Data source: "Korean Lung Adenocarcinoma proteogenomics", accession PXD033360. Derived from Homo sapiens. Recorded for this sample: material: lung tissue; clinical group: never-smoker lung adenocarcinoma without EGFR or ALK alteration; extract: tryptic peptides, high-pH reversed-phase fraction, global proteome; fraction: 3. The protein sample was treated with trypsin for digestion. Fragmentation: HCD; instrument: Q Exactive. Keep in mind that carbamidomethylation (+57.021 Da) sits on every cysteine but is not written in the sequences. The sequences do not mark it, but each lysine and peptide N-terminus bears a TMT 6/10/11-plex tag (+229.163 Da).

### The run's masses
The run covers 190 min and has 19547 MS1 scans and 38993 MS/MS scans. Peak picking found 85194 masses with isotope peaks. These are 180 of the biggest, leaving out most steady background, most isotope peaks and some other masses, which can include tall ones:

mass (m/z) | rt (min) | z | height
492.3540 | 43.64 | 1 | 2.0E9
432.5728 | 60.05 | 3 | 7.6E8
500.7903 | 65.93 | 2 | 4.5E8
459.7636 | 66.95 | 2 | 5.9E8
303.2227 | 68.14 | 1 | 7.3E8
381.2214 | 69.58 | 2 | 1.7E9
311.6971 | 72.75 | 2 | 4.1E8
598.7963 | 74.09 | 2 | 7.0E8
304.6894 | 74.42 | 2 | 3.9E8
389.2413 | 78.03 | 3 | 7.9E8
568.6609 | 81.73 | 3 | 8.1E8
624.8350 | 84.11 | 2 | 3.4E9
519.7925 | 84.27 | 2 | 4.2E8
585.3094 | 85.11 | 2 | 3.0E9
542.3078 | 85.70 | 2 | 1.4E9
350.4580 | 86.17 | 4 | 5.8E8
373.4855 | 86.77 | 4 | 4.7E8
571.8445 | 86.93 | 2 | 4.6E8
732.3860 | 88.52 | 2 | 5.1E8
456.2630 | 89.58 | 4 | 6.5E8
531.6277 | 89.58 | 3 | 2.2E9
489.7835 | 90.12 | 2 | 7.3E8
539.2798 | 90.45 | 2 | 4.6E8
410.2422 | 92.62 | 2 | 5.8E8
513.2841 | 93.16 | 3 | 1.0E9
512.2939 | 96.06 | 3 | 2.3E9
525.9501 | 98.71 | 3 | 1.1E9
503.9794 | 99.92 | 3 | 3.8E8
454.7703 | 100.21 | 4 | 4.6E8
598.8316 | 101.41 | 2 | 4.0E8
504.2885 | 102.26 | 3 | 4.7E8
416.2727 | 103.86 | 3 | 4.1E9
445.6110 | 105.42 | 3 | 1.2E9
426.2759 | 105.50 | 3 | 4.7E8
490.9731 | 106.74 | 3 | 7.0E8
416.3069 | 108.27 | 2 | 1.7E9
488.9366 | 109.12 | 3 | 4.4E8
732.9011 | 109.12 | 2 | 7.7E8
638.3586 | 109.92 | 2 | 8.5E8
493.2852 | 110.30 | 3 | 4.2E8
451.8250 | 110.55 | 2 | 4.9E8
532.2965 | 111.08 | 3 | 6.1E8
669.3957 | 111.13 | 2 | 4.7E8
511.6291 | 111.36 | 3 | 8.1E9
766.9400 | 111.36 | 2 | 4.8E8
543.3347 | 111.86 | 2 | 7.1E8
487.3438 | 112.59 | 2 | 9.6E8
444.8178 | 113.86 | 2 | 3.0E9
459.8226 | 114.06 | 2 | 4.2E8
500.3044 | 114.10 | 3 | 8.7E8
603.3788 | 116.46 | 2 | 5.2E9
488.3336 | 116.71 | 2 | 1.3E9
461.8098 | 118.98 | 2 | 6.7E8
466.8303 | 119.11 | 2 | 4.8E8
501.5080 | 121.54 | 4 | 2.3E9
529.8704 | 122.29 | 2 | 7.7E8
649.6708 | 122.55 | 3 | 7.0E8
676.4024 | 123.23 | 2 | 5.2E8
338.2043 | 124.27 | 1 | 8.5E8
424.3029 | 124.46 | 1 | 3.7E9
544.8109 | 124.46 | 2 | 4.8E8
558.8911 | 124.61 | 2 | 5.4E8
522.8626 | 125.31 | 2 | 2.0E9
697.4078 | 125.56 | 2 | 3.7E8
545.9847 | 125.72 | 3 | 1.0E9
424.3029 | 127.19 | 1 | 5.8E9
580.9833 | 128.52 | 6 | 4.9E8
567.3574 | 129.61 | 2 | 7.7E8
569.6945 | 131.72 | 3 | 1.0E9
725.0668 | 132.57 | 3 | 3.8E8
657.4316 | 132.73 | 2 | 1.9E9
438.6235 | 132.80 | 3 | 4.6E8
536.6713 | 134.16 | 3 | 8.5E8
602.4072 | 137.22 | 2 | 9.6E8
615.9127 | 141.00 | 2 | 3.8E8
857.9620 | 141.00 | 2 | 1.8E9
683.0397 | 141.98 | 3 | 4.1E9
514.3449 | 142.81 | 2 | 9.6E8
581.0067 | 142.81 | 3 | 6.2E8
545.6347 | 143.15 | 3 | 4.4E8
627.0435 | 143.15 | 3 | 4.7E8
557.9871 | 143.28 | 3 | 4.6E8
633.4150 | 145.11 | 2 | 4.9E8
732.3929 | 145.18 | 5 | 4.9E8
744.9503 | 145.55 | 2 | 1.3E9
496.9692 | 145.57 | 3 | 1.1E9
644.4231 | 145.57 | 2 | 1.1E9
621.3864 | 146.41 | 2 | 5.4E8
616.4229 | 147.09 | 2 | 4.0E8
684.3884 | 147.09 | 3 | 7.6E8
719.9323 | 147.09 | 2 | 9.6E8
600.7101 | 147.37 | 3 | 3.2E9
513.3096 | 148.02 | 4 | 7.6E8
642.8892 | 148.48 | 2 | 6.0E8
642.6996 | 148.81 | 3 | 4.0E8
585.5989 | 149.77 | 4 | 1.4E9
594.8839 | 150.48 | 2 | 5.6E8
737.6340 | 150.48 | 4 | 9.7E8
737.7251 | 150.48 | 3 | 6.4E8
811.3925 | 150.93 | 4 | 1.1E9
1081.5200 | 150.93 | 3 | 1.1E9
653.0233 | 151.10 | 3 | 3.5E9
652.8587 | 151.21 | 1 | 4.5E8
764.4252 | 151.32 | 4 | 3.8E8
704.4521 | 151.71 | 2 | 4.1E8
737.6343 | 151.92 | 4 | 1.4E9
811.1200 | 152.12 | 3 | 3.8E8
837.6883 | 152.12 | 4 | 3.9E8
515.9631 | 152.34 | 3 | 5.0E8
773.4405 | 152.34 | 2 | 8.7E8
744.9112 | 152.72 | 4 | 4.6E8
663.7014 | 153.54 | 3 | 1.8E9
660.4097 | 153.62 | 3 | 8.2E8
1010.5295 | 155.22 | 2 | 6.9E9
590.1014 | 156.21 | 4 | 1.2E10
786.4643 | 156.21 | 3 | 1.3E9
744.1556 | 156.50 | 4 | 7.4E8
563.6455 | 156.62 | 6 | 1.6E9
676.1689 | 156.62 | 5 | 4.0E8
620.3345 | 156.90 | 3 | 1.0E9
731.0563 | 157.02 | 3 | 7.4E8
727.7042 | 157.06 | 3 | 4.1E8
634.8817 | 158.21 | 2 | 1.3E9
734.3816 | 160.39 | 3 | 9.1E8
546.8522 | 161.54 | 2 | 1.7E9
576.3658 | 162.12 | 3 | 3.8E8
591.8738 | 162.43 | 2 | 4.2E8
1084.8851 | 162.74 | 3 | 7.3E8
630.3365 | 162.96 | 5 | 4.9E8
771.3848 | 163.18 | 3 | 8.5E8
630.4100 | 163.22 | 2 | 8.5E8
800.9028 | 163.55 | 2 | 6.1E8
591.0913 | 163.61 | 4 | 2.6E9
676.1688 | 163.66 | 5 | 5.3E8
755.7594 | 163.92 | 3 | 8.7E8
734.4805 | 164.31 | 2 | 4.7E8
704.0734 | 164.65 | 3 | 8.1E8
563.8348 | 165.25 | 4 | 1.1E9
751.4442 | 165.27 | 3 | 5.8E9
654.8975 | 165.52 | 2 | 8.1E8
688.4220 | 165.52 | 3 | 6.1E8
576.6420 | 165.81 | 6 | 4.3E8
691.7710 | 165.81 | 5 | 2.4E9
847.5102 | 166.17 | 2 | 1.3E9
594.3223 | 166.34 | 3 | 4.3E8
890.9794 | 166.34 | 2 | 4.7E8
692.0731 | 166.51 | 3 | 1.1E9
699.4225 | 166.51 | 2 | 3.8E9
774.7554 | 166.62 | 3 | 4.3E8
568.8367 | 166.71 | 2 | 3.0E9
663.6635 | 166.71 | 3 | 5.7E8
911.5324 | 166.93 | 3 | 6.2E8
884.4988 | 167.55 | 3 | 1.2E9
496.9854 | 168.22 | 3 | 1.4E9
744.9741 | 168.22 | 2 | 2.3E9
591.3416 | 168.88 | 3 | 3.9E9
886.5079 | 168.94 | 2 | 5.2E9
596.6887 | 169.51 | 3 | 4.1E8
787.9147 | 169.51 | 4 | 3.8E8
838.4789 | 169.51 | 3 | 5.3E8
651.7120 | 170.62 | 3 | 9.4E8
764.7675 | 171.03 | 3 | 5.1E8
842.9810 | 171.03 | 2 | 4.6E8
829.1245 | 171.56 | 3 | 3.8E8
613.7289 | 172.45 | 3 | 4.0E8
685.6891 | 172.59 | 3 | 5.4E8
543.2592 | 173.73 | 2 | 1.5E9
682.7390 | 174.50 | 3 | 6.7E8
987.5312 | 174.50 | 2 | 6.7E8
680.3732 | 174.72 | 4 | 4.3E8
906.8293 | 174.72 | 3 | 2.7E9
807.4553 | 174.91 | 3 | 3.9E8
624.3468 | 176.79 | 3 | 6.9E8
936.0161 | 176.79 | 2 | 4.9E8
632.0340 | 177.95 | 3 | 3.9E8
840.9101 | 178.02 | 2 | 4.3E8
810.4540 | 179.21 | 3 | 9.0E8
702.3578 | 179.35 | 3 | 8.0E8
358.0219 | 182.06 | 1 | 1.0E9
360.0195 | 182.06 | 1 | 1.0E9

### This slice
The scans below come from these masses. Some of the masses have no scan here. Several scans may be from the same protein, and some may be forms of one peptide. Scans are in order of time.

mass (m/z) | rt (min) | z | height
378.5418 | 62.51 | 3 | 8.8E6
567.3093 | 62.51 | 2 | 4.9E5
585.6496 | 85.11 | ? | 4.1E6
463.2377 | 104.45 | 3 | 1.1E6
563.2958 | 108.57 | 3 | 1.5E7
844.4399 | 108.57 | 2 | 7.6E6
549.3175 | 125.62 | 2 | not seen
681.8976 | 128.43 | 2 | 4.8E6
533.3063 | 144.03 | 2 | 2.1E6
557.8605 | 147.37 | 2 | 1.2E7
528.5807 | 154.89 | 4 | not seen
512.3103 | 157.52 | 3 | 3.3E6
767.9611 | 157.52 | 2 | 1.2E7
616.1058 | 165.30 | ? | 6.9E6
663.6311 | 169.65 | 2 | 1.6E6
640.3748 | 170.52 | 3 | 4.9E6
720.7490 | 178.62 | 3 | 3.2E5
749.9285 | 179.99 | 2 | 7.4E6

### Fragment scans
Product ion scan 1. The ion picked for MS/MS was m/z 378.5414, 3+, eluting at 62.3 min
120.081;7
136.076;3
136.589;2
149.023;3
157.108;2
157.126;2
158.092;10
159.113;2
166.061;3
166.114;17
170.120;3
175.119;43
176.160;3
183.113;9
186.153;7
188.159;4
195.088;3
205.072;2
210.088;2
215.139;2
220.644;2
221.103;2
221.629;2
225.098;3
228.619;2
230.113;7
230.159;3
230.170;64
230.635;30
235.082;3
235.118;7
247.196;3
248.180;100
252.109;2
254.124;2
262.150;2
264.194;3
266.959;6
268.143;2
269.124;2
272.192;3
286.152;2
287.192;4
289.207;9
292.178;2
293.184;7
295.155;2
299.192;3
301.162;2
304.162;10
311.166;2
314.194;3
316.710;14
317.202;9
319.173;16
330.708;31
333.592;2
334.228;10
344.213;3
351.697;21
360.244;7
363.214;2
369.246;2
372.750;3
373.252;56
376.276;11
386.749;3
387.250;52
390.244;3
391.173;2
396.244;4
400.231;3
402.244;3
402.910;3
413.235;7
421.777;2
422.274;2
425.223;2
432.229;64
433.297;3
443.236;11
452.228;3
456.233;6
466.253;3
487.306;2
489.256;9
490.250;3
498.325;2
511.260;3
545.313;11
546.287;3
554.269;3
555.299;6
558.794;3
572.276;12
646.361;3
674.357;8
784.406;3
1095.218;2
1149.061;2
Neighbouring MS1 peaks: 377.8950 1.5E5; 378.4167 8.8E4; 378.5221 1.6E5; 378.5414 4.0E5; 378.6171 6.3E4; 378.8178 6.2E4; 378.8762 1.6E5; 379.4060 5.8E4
Interpretation: SDLEERR 99%
Source protein: Ras-related protein Ral-B (RALB, P11234)
Ions assigned: 230.170 (cleaved tag) | 432.229 (b2) | 175.119 (y1) | 230.635 (y3++) | 351.697 (y5++) | 166.114 (y2++) | 572.276 (y4-NH3) | 545.313 (b3) | 443.236 (y3-NH3) | 158.092 (y1-NH3) | 317.202 (b1) | 289.207 (a1) | 674.357 (b4) | 646.361 (a4) | 314.194 (y2-NH3) | 221.629 (y3-H2O++) | 157.108 (y1-H2O) | 295.155 (y4++) | 286.152 (y4-H2O++)

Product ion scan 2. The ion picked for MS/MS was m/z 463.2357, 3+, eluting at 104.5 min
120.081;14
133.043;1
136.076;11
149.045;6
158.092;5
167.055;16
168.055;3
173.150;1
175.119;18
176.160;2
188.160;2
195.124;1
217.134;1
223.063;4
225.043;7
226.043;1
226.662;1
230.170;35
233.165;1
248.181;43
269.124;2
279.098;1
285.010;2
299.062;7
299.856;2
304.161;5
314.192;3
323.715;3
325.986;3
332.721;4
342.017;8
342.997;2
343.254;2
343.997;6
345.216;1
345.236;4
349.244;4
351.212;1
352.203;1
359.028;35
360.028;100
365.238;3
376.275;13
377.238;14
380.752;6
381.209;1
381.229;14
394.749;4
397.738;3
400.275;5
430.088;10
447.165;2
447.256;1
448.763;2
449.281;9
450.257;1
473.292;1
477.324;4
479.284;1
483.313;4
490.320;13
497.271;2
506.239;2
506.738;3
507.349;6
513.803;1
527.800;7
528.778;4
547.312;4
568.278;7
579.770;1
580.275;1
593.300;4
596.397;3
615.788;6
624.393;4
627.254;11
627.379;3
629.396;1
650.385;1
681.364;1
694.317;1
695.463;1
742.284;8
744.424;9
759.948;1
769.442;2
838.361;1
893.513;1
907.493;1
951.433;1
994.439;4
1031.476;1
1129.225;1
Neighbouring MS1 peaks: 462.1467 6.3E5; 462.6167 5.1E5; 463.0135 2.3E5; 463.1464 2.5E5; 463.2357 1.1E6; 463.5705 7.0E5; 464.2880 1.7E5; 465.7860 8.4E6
Interpretation: FLRDYCER 98%
Source protein: Nuclear pore complex protein Nup85 (NUP85, Q9BW27)
Ions assigned: 230.170 (cleaved tag) | 175.119 (y1) | 377.238 (b1) | 120.081 (immonium F) | 381.229 (b4++) | 490.320 (b2) | 136.076 (immonium Y) | 627.254 (y4) | 744.424 (b4-NH3) | 742.284 (y5) | 304.161 (y2) | 158.092 (y1-NH3) | 994.439 (y7-NH3) | 349.244 (a1) | 323.715 (b3++) | 447.165 (y3-NH3) | 506.239 (y7++) | 629.396 (b3-NH3) | 907.493 (b5-NH3) | 133.043 (immonium C(cam))

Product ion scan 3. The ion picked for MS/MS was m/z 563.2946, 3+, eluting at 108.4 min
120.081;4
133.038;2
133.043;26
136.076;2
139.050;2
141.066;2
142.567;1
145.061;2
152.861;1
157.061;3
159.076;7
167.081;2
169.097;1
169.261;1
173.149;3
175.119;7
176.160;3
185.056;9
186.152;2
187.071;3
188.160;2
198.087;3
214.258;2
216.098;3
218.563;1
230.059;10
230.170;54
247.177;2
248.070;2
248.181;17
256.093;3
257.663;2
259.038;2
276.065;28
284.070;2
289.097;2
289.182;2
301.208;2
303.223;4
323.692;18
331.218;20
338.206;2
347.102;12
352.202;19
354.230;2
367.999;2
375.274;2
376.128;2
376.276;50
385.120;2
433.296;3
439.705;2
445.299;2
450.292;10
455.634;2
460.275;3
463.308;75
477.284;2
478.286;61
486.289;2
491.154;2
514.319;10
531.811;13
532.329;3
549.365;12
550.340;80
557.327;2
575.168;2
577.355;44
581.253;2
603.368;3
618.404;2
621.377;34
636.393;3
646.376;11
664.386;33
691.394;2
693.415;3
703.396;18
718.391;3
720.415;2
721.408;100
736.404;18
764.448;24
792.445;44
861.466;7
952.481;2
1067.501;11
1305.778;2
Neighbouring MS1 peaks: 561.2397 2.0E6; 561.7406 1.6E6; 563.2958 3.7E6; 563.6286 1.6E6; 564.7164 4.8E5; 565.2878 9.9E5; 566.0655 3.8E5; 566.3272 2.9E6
Interpretation: TFVSGACDASSK 99%
Source protein: Guanine nucleotide-binding protein subunit beta-4 (GNB4, Q9HAV0)
Ions assigned: 721.408 (b5) | 550.340 (y3) | 463.308 (y2) | 478.286 (b2) | 230.170 (cleaved tag) | 376.276 (y1) | 577.355 (b3) | 792.445 (b6) | 621.377 (y4) | 664.386 (b4) | 276.065 (int CD) | 133.043 (immonium C(cam)) | 764.448 (a6) | 331.218 (b1) | 736.404 (y5) | 703.396 (b5-H2O) | 549.365 (a3) | 347.102 (int ACD) | 1067.501 (b8) | 646.376 (b4-H2O) | 450.292 (a2) | 159.076 (int AS) | 303.223 (a1) | 120.081 (immonium F) | 532.329 (y3-H2O) | 636.393 (a4) | 603.368 (y4-H2O) | 187.071 (int DA) | 198.087 (int SGA-H2O) | 460.275 (b2-H2O) | 693.415 (a5) | 718.391 (y5-H2O) | 216.098 (int SGA) | 952.481 (b7) | 141.066 (int AS-H2O) | 248.070 (int CD-CO) | 145.061 (int SG) | 289.097 (int GAC) | 376.128 (int SGAC) | 445.299 (y2-H2O)

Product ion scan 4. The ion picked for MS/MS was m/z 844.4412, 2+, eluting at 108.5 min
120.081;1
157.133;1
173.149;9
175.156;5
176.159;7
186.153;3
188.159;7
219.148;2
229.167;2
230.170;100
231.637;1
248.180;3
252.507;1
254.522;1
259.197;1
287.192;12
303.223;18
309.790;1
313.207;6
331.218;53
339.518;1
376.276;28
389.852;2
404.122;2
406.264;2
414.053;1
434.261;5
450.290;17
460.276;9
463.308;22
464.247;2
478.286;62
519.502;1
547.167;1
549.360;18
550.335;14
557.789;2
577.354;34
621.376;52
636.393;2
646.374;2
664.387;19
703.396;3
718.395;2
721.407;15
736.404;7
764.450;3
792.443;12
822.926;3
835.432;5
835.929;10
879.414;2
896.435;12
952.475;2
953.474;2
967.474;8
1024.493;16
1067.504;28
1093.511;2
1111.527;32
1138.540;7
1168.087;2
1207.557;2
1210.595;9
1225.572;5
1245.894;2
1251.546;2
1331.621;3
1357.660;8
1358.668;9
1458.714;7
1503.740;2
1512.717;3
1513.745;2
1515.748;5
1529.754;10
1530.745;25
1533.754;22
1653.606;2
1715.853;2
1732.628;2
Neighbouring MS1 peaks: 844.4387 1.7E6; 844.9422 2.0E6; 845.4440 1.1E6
The same neutral mass as scan 3, in a different charge state and at about the same time. The peaks in common include that scan's b6, b7, b8, y1, y2, y3, y4 and y5.
Interpretation: TFVSGACDASSK 99%
Source protein: Guanine nucleotide-binding protein subunit beta-4 (GNB4, Q9HAV0)
Ions assigned: 230.170 (cleaved tag) | 478.286 (b2) | 331.218 (b1) | 621.376 (y4) | 577.354 (b3) | 1111.527 (y9) | 376.276 (y1) | 1067.504 (b8) | 463.308 (y2) | 664.387 (b4) | 303.223 (a1) | 549.360 (a3) | 450.290 (a2) | 1024.493 (y8) | 721.407 (b5) | 550.335 (y3) | 792.443 (b6) | 896.435 (y6) | 835.929 (parent-NH3++) | 1358.668 (y11 iso1) | 460.276 (b2-H2O) | 1210.595 (y10) | 1357.660 (y11) | 967.474 (y7) | 736.404 (y5) | 1138.540 (b9) | 835.432 (parent-H2O++) | 1225.572 (b10) | 764.450 (a6) | 703.396 (b5-H2O) | 1093.511 (y9-H2O) | 879.414 (y6-NH3) | 404.122 (int GACD) | 1207.557 (b10-H2O) | 953.474 (b7 iso1) | 952.475 (b7) | 636.393 (a4) | 718.395 (y5-H2O) | 646.374 (b4-H2O) | 120.081 (immonium F)

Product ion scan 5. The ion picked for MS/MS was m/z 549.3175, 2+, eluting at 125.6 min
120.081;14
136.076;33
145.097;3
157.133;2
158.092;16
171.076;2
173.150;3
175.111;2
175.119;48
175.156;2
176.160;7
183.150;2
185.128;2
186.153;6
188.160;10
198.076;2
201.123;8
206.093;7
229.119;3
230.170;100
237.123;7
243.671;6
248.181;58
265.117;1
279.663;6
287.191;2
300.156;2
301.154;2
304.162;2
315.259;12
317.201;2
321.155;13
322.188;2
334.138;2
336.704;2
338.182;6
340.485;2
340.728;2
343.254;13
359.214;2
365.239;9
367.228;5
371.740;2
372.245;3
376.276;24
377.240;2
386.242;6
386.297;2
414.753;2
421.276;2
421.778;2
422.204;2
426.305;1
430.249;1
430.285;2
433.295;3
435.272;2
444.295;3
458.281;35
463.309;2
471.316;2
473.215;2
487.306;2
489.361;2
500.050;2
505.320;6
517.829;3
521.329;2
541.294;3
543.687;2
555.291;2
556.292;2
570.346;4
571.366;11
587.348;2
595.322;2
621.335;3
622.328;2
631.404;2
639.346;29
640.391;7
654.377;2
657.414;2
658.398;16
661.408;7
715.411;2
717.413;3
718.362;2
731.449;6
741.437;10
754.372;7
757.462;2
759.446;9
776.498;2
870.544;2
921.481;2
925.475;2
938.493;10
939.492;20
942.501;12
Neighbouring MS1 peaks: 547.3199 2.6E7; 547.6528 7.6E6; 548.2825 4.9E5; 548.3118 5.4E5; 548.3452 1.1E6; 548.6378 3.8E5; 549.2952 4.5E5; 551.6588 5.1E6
Interpretation: IDLSTYR as its M+1 isotope 99%
Source protein: Protein unc-13 homolog B (UNC13B, O14795)
Ions assigned: 230.170 (cleaved tag) | 175.119 (y1) | 458.281 (b2) | 136.076 (immonium Y) | 639.346 (y5) | 158.092 (y1-NH3) | 658.398 (b4) | 321.155 (y2-NH3) | 343.254 (b1) | 315.259 (a1) | 571.366 (b3) | 741.437 (b5-H2O) | 759.446 (b5) | 754.372 (y6) | 640.391 (b4-H2O) | 338.182 (y2) | 731.449 (a5) | 621.335 (y5-H2O) | 422.204 (y3-NH3) | 430.285 (a2)

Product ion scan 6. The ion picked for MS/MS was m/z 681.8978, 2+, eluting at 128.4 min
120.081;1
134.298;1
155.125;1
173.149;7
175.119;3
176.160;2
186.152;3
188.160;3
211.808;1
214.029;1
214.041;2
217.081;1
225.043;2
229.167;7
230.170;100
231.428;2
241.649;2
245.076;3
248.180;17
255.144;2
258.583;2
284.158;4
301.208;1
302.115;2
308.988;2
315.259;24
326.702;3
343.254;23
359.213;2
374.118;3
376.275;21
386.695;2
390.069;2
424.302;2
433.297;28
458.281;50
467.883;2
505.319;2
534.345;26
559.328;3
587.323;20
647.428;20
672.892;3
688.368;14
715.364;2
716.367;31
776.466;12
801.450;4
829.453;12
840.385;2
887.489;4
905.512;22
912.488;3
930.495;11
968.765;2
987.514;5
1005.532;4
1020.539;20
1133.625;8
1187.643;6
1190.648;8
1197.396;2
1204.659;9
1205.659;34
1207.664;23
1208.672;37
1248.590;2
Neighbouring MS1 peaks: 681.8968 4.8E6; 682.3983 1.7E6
Interpretation: IDEELTGK 99%
Source protein: Nuclear pore complex protein Nup85 (NUP85, Q9BW27)
Ions assigned: 230.170 (cleaved tag) | 458.281 (b2) | 716.367 (b4) | 433.297 (y2) | 534.345 (y3) | 315.259 (a1) | 343.254 (b1) | 905.512 (y6) | 376.275 (y1) | 647.428 (y4) | 587.323 (b3) | 1020.539 (y7) | 688.368 (a4) | 776.466 (y5) | 829.453 (b5) | 930.495 (b6) | 987.514 (b7) | 801.450 (a5) | 559.328 (a3) | 912.488 (b6-H2O) | 374.118 (int DEE) | 672.892 (parent-H2O++) | 245.076 (int DE) | 217.081 (int DE-CO)

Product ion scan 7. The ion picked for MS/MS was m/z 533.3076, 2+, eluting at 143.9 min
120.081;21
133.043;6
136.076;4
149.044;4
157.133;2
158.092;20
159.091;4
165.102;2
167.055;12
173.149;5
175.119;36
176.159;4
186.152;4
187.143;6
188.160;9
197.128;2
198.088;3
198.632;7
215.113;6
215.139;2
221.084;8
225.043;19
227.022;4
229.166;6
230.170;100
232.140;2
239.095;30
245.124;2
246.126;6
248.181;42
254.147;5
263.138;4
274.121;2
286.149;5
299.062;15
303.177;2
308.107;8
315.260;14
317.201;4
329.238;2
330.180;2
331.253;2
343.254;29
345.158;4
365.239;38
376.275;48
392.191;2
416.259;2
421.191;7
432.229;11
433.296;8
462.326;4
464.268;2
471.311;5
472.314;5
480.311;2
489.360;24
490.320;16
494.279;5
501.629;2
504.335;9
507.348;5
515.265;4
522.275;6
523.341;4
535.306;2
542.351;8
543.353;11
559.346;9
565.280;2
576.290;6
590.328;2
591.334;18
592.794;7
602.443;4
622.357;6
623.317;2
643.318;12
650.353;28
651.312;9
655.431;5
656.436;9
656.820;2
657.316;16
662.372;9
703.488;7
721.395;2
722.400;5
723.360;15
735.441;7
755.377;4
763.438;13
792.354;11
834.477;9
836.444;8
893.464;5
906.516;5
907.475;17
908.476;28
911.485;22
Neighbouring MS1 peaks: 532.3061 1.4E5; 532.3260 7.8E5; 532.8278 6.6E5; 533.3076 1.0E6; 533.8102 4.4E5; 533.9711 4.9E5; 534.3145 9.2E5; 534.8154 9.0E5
Interpretation: LFCLAGR 99%
Source protein: Interleukin-1 receptor-associated kinase 3 (IRAK3, Q9Y616)
Ions assigned: 230.170 (cleaved tag) | 175.119 (y1) | 343.254 (b1) | 650.353 (b3) | 120.081 (immonium F) | 158.092 (y1-NH3) | 490.320 (b2) | 723.360 (y6) | 315.260 (a1) | 763.438 (b4) | 834.477 (b5) | 421.191 (int FCL) | 735.441 (a4) | 622.357 (a3) | 215.113 (y2-NH3) | 576.290 (y5) | 133.043 (immonium C(cam)) | 286.149 (y3-NH3) | 472.314 (b2-H2O) | 345.158 (int CLA) | 462.326 (a2) | 232.140 (y2) | 416.259 (y4) | 303.177 (y3)

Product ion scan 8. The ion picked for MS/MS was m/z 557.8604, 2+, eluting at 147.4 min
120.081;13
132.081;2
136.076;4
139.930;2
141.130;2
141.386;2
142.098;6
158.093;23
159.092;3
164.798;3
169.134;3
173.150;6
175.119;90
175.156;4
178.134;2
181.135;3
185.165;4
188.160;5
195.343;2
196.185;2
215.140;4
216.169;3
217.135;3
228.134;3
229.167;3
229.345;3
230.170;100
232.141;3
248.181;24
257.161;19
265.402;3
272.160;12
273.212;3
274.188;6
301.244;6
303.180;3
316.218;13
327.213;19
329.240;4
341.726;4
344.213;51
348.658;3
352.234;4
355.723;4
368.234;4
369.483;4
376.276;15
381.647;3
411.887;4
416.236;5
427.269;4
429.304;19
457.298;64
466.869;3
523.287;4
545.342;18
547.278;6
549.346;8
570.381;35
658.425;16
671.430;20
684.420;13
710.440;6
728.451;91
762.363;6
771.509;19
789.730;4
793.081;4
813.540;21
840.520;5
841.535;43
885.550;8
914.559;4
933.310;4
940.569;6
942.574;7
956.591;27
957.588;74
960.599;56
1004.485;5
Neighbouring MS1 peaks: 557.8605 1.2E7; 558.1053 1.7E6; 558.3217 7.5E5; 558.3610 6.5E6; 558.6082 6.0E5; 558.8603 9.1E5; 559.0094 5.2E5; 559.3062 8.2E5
Interpretation: NLLTGLVR 99%
Source protein: Large ribosomal subunit protein bL17m (MRPL17, Q9NRX2)
Ions assigned: 230.170 (cleaved tag) | 728.451 (b5) | 175.119 (y1) | 457.298 (b2) | 344.213 (b1) | 841.535 (b6) | 570.381 (b3) | 158.093 (y1-NH3) | 813.540 (a6) | 671.430 (b4) | 771.509 (y7) | 429.304 (a2) | 257.161 (y2-NH3) | 545.342 (y5) | 658.425 (y6) | 316.218 (a1) | 272.160 (int LTG) | 549.346 (parent-NH3++) | 274.188 (y2) | 710.440 (b5-H2O) | 427.269 (y4-NH3) | 215.140 (int LT)

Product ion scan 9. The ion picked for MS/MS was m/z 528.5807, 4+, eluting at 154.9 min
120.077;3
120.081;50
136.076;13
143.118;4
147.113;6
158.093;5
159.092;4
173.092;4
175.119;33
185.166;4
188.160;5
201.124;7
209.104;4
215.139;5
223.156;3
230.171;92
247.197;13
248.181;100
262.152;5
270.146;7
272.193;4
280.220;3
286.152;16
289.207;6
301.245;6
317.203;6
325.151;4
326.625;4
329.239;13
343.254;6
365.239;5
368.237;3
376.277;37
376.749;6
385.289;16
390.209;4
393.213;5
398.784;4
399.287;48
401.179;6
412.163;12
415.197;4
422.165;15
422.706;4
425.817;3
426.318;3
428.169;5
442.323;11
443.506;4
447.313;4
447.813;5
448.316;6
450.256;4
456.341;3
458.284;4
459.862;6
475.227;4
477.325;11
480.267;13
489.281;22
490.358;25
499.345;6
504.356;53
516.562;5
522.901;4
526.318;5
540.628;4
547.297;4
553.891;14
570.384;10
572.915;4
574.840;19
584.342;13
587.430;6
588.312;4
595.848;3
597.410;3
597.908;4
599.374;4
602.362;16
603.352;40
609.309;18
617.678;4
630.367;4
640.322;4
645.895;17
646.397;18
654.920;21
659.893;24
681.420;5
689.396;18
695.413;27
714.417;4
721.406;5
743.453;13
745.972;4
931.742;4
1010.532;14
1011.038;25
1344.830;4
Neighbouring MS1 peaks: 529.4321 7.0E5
Interpretation: KPLPLVSDLSLVQSR as its M+1 isotope 99%
Source protein: Protein unc-13 homolog B (UNC13B, O14795)
Ions assigned: 230.171 (cleaved tag) | 504.356 (b5++) | 399.287 (b3++) | 175.119 (y1) | 489.281 (y4) | 654.920 (b8++) | 689.396 (y6) | 602.362 (y5) | 553.891 (b6++) | 587.430 (b1) | 448.316 (b4++ iso1) | 158.093 (y1-NH3) | 262.152 (y2) | 447.813 (b4++) | 390.209 (y3) | 597.908 (b7++ iso1) | 745.972 (b10-H2O++) | 450.256 (y8-H2O++) | 597.410 (b7++)

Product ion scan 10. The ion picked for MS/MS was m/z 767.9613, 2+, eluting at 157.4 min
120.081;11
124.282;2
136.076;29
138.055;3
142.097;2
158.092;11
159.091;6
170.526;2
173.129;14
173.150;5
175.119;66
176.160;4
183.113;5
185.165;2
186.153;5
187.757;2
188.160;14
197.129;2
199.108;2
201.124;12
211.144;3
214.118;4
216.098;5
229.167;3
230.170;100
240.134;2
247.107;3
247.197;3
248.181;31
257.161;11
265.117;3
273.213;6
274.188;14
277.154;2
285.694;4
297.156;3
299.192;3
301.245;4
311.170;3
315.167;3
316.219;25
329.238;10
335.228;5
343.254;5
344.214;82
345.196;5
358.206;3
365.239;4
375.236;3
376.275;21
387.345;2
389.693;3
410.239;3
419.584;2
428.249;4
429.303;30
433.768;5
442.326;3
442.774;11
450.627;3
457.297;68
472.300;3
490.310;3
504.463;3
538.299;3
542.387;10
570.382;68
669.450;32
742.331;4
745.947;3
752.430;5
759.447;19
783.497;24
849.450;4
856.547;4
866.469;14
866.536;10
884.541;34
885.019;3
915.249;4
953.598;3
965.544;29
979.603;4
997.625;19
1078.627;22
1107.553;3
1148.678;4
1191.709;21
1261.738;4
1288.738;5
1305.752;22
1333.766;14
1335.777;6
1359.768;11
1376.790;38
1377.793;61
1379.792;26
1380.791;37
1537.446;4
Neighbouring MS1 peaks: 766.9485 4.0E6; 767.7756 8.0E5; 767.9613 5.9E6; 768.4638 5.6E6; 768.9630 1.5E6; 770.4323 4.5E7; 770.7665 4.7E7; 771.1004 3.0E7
Interpretation: NLLVNTLYTVR 99%
Source protein: Sortilin-related receptor (SORL1, Q92673)
Ions assigned: 230.170 (cleaved tag) | 344.214 (b1) | 457.297 (b2) | 570.382 (b3) | 175.119 (y1) | 884.541 (b6) | 669.450 (b4) | 429.303 (a2) | 965.544 (y8) | 136.076 (immonium Y) | 316.219 (a1) | 783.497 (b5) | 1078.627 (y9) | 1191.709 (y10) | 997.625 (b7) | 759.447 (parent-NH3++) | 866.469 (y7) | 173.129 (int TV-CO) | 274.188 (y2) | 201.124 (int TV) | 257.161 (y2-NH3) | 158.092 (y1-NH3) | 866.536 (b6-H2O) | 542.387 (a3) | 216.098 (int NT) | 183.113 (int TV-H2O) | 752.430 (y6) | 1261.738 (b9) | 856.547 (a6) | 849.450 (y7-NH3) | 428.249 (int LVNT) | 214.118 (int VN) | 315.167 (int VNT) | 538.299 (y4) | 358.206 (y3-NH3) | 265.117 (int YT) | 375.236 (y3) | 247.107 (int YT-H2O) | 297.156 (int VNT-H2O) | 277.154 (int LY)

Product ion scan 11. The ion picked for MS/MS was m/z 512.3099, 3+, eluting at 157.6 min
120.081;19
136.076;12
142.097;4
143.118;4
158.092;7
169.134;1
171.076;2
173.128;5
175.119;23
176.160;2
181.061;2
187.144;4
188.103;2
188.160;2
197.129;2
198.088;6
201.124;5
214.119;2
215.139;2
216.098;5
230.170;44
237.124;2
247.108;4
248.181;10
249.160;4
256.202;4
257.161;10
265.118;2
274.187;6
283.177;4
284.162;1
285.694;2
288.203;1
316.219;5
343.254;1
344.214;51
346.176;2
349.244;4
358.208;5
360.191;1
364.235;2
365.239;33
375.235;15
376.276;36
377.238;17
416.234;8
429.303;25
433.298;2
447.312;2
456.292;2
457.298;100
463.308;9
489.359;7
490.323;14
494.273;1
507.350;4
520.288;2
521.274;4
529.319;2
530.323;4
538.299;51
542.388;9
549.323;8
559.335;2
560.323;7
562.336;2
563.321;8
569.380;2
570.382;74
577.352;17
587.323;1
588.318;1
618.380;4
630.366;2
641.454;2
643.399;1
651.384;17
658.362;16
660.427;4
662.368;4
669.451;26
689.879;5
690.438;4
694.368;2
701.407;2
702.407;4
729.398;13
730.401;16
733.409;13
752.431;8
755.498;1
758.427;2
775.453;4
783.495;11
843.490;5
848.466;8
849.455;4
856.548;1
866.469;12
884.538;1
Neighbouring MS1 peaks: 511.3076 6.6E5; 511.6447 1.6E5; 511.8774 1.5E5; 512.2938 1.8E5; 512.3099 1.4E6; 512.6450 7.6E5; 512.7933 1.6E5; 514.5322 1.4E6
The same neutral mass as scan 10, at another charge and at about the same time. Shared peaks include that scan's b5, b6, y1, y2, y3, y4, y6 and y7.
Interpretation: NLLVNTLYTVR 99%
Source protein: Sortilin-related receptor (SORL1, Q92673)
Ions assigned: 457.298 (b2) | 570.382 (b3) | 538.299 (y4) | 344.214 (b1) | 230.170 (cleaved tag) | 669.451 (b4) | 429.303 (a2) | 175.119 (y1) | 651.384 (y5) | 375.235 (y3) | 136.076 (immonium Y) | 866.469 (y7) | 783.495 (b5) | 257.161 (y2-NH3) | 542.388 (a3) | 752.431 (y6) | 848.466 (y7-H2O) | 158.092 (y1-NH3) | 198.088 (int NT-H2O) | 274.187 (y2) | 216.098 (int NT) | 173.128 (int TV-CO) | 316.219 (a1) | 358.208 (y3-NH3) | 201.124 (int TV) | 187.144 (int TL-CO) | 521.274 (y4-NH3) | 247.108 (int YT-H2O) | 849.455 (y7-NH3) | 215.139 (int TL) | 641.454 (a4) | 520.288 (y4-H2O) | 188.103 (int NT-CO) | 265.118 (int YT) | 237.124 (int YT-CO) | 214.119 (int VN) | 197.129 (int TL-H2O) | 755.498 (a5) | 884.538 (b6) | 856.548 (a6)

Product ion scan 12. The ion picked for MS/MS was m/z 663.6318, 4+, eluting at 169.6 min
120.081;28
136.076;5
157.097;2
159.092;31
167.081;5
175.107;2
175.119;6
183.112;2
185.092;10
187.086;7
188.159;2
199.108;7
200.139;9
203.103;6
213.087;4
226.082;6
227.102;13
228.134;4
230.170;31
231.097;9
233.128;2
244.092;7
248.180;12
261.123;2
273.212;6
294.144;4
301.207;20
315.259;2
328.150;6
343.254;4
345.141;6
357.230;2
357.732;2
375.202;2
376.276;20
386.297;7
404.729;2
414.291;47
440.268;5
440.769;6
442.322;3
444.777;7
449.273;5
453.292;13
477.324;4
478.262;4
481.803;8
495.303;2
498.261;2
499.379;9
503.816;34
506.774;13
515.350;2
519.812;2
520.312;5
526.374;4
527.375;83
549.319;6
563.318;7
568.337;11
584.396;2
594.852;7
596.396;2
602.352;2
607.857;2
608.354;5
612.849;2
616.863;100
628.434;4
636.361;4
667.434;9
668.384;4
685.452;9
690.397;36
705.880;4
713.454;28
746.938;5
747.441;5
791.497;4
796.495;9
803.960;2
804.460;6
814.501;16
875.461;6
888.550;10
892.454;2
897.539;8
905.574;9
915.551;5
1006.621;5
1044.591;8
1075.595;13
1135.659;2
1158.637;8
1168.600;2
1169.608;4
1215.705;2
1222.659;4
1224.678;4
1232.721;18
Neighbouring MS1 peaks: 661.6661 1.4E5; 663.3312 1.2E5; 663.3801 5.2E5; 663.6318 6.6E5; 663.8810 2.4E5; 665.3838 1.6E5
Interpretation: ALLWTTENLFPETPYLRK as its M+1 isotope 99%
Source protein: Collagen alpha-5(VI) chain (COL6A5, A8TX70)
Ions assigned: 616.863 (y8++) | 527.375 (b3) | 414.291 (b2) | 690.397 (y9++) | 503.816 (y6++) | 159.092 (immonium W) | 230.170 (cleaved tag) | 120.081 (immonium F) | 713.454 (b4) | 376.276 (y1) | 301.207 (b1) | 1232.721 (y8) | 814.501 (b5) | 453.292 (y5++) | 227.102 (int PE) | 568.337 (y7++) | 888.550 (y5-NH3) | 185.092 (int TT-H2O) | 499.379 (a3) | 796.495 (b5-H2O) | 231.097 (int TE) | 905.574 (y5) | 200.139 (int NL-CO) | 1158.637 (b8) | 897.539 (b6-H2O) | 1044.591 (b7) | 199.108 (int TP) | 244.092 (int EN) | 386.297 (a2) | 444.777 (y5-NH3++) | 226.082 (int EN-H2O) | 203.103 (int TT) | 273.212 (a1) | 804.460 (y11++ iso1) | 328.150 (int PET) | 345.141 (int TEN) | 1006.621 (y6) | 136.076 (immonium Y) | 915.551 (b6) | 747.441 (y10++ iso1) | 746.938 (y10++) | 608.354 (y8-NH3++) | 628.434 (y3-NH3) | 791.497 (y4-NH3) | 213.087 (int TE-H2O) | 228.134 (int NL) | 375.202 (int NLF) | 607.857 (y8-H2O++) | 515.350 (y2-NH3) | 1135.659 (y7) | 803.960 (y11++) | 233.128 (int PY-CO) | 261.123 (int PY) | 175.107 (int TT-CO) | 495.303 (y6-NH3++)

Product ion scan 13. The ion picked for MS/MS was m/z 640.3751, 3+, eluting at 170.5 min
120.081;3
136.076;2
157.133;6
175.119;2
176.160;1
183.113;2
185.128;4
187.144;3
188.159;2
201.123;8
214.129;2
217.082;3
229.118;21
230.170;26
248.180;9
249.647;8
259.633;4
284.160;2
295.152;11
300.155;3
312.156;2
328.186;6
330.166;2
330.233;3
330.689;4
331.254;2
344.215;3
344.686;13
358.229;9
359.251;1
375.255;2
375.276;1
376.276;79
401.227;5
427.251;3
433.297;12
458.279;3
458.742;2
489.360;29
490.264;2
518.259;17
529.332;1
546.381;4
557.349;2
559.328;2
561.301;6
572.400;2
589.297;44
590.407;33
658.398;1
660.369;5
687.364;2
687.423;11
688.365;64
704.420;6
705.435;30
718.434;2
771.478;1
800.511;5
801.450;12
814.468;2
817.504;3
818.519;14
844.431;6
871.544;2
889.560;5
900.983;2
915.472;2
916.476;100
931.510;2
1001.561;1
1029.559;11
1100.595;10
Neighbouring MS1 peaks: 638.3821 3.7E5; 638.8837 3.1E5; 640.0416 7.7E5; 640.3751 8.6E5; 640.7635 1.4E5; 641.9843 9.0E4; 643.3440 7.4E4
Interpretation: QCAVLDLALDTIK as its M+1 isotope 99%
Source protein: Protein unc-13 homolog B (UNC13B, O14795)
Ions assigned: 916.476 (b6) | 376.276 (y1) | 688.365 (b4) | 589.297 (b3) | 590.407 (y3) | 705.435 (y4) | 489.360 (y2) | 230.170 (cleaved tag) | 229.118 (int LD) | 518.259 (b2) | 818.519 (y5) | 801.450 (b5) | 687.423 (y4-H2O) | 1029.559 (b7) | 1100.595 (b8) | 358.229 (b1) | 201.123 (int LD-CO) | 561.301 (a3) | 328.186 (int VLD) | 157.133 (int LA-CO) | 660.369 (a4) | 889.560 (y6) | 800.511 (y5-H2O) | 185.128 (int LA) | 300.155 (int DLA) | 217.082 (int DT) | 344.215 (y4-H2O++) | 330.233 (a1) | 312.156 (int LDT-H2O) | 490.264 (a2) | 871.544 (y6-H2O) | 330.166 (int LDT) | 572.400 (y3-H2O) | 359.251 (y1-NH3) | 1001.561 (a7)

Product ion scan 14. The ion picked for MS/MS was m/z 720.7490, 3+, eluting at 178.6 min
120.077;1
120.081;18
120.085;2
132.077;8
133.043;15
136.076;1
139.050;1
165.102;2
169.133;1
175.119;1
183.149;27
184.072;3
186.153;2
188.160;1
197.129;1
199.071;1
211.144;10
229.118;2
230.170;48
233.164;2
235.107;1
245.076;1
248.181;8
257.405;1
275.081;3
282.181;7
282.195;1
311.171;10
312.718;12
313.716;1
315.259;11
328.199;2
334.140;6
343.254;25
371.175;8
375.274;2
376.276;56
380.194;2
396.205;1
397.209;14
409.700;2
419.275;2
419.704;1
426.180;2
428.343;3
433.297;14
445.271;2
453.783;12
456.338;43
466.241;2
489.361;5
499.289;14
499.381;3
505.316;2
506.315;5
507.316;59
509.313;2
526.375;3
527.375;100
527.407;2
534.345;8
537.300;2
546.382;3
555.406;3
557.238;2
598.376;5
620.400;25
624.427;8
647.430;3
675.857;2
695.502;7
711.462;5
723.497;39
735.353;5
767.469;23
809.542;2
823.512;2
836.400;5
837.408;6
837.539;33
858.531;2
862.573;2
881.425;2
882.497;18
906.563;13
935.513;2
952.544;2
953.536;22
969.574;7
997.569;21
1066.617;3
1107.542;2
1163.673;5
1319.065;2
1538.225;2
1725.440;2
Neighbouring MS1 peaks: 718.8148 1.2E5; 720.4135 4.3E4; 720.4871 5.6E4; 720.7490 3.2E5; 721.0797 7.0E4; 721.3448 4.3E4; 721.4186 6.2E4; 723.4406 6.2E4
Interpretation: LLAPVNCPIADFLMK 99%
Source protein: 3'-5' RNA helicase YTHDC2 (YTHDC2, Q9H6S0)
Ions assigned: 527.375 (b3) | 507.316 (y2) | 376.276 (y1) | 230.170 (cleaved tag) | 456.338 (b2) | 723.497 (b5) | 837.539 (b6) | 183.149 (int PI-CO) | 343.254 (b1) | 620.400 (y3) | 767.469 (y4) | 953.536 (y6) | 997.569 (b7) | 882.497 (y5) | 120.081 (immonium F) | 133.043 (immonium C(cam)) | 397.209 (int PIAD) | 315.259 (a1) | 211.144 (int PI) | 311.171 (int PVN) | 371.175 (int CPI) | 624.427 (b4) | 969.574 (a7) | 282.181 (int LAP) | 695.502 (a5) | 334.140 (int ADF) | 1163.673 (y8) | 275.081 (int NC) | 499.381 (a3) | 1066.617 (y7) | 428.343 (a2) | 809.542 (a6) | 935.513 (y6-H2O) | 197.129 (int PV) | 169.133 (int PV-CO)

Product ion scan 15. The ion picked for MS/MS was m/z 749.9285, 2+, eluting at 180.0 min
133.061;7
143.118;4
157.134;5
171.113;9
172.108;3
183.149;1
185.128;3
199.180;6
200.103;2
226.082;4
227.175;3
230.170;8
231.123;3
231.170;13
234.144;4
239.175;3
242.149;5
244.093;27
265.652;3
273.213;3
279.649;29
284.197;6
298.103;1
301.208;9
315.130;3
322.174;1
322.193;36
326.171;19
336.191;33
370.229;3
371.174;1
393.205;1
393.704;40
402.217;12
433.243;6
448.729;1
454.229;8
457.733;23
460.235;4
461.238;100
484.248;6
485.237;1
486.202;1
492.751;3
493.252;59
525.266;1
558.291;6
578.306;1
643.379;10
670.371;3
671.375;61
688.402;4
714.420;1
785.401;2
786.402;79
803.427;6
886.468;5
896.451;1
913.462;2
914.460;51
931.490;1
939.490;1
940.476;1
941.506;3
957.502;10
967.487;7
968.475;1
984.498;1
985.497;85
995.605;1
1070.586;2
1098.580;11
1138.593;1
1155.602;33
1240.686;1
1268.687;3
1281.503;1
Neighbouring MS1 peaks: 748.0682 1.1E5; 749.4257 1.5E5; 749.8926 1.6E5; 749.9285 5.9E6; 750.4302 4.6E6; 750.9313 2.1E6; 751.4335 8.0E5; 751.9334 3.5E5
Interpretation: ACPLDQAIGLLV 99%
Source protein: Protein S100-A6 (S100A6, P06703)
Ions assigned: 461.238 (b2) | 985.497 (b7) | 786.402 (b5) | 671.375 (b4) | 914.460 (b6) | 1155.602 (b9) | 244.093 (int DQ) | 326.171 (int PLD) | 231.170 (y2) | 1098.580 (b8) | 957.502 (a7) | 643.379 (a4) | 171.113 (int IG) | 301.208 (b1) | 230.170 (cleaved tag) | 454.229 (int PLDQ) | 967.487 (b7-H2O) | 284.197 (int IGL) | 433.243 (a2) | 558.291 (b3) | 199.180 (int LL-CO) | 886.468 (a6) | 242.149 (int AIG) | 157.134 (int AI-CO) | 143.118 (int IG-CO) | 227.175 (int LL) | 185.128 (int AI) | 273.213 (a1) | 1268.687 (b10) | 315.130 (int DQA) | 172.108 (int QA-CO) | 1070.586 (a8) | 200.103 (int QA) | 968.475 (b7-NH3) | 896.451 (b6-H2O) | 1240.686 (a10) | 486.202 (int CPLD) | 525.266 (int PLDQA) | 371.174 (int CPL)

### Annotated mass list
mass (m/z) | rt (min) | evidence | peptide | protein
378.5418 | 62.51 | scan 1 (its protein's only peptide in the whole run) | SDLEERR | RALB (rests on one peptide)
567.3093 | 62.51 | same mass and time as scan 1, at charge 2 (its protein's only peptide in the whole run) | SDLEERR | RALB (rests on one peptide)
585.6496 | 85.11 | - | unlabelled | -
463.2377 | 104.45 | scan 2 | FLRDYCER | NUP85
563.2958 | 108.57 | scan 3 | TFVSGACDASSK | GNB4
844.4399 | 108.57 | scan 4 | TFVSGACDASSK | GNB4
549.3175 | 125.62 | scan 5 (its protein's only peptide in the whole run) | IDLSTYR as its M+1 isotope | UNC13B (rests on one peptide)
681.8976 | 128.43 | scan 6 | IDEELTGK | NUP85
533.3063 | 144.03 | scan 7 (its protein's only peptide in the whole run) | LFCLAGR | IRAK3 (rests on one peptide)
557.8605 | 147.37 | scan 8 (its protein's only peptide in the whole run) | NLLTGLVR | MRPL17 (rests on one peptide)
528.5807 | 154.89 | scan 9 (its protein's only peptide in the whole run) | KPLPLVSDLSLVQSR as its M+1 isotope | UNC13B (rests on one peptide)
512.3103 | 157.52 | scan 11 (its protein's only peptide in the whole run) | NLLVNTLYTVR | SORL1 (rests on one peptide)
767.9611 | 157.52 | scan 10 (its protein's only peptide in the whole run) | NLLVNTLYTVR | SORL1 (rests on one peptide)
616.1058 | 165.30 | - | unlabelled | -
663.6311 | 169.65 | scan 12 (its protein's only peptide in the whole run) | ALLWTTENLFPETPYLRK as its M+1 isotope | COL6A5 (rests on one peptide)
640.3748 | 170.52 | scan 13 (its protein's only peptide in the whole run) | QCAVLDLALDTIK as its M+1 isotope | UNC13B (rests on one peptide)
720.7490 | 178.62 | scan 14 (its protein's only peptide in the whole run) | LLAPVNCPIADFLMK | YTHDC2 (rests on one peptide)
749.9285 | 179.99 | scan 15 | ACPLDQAIGLLV | S100A6

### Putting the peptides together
- Scans 2 and 6: 2 peptides of Nuclear pore complex protein Nup85 (NUP85, Q9BW27). These scans cover residues 85-92 and 506-513 of its 656 residues.
- Scans 5, 9 and 13: 3 peptides of Protein unc-13 homolog B (UNC13B, O14795). These scans cover residues 423-437, 870-876 and 1351-1363 of its 1591 residues.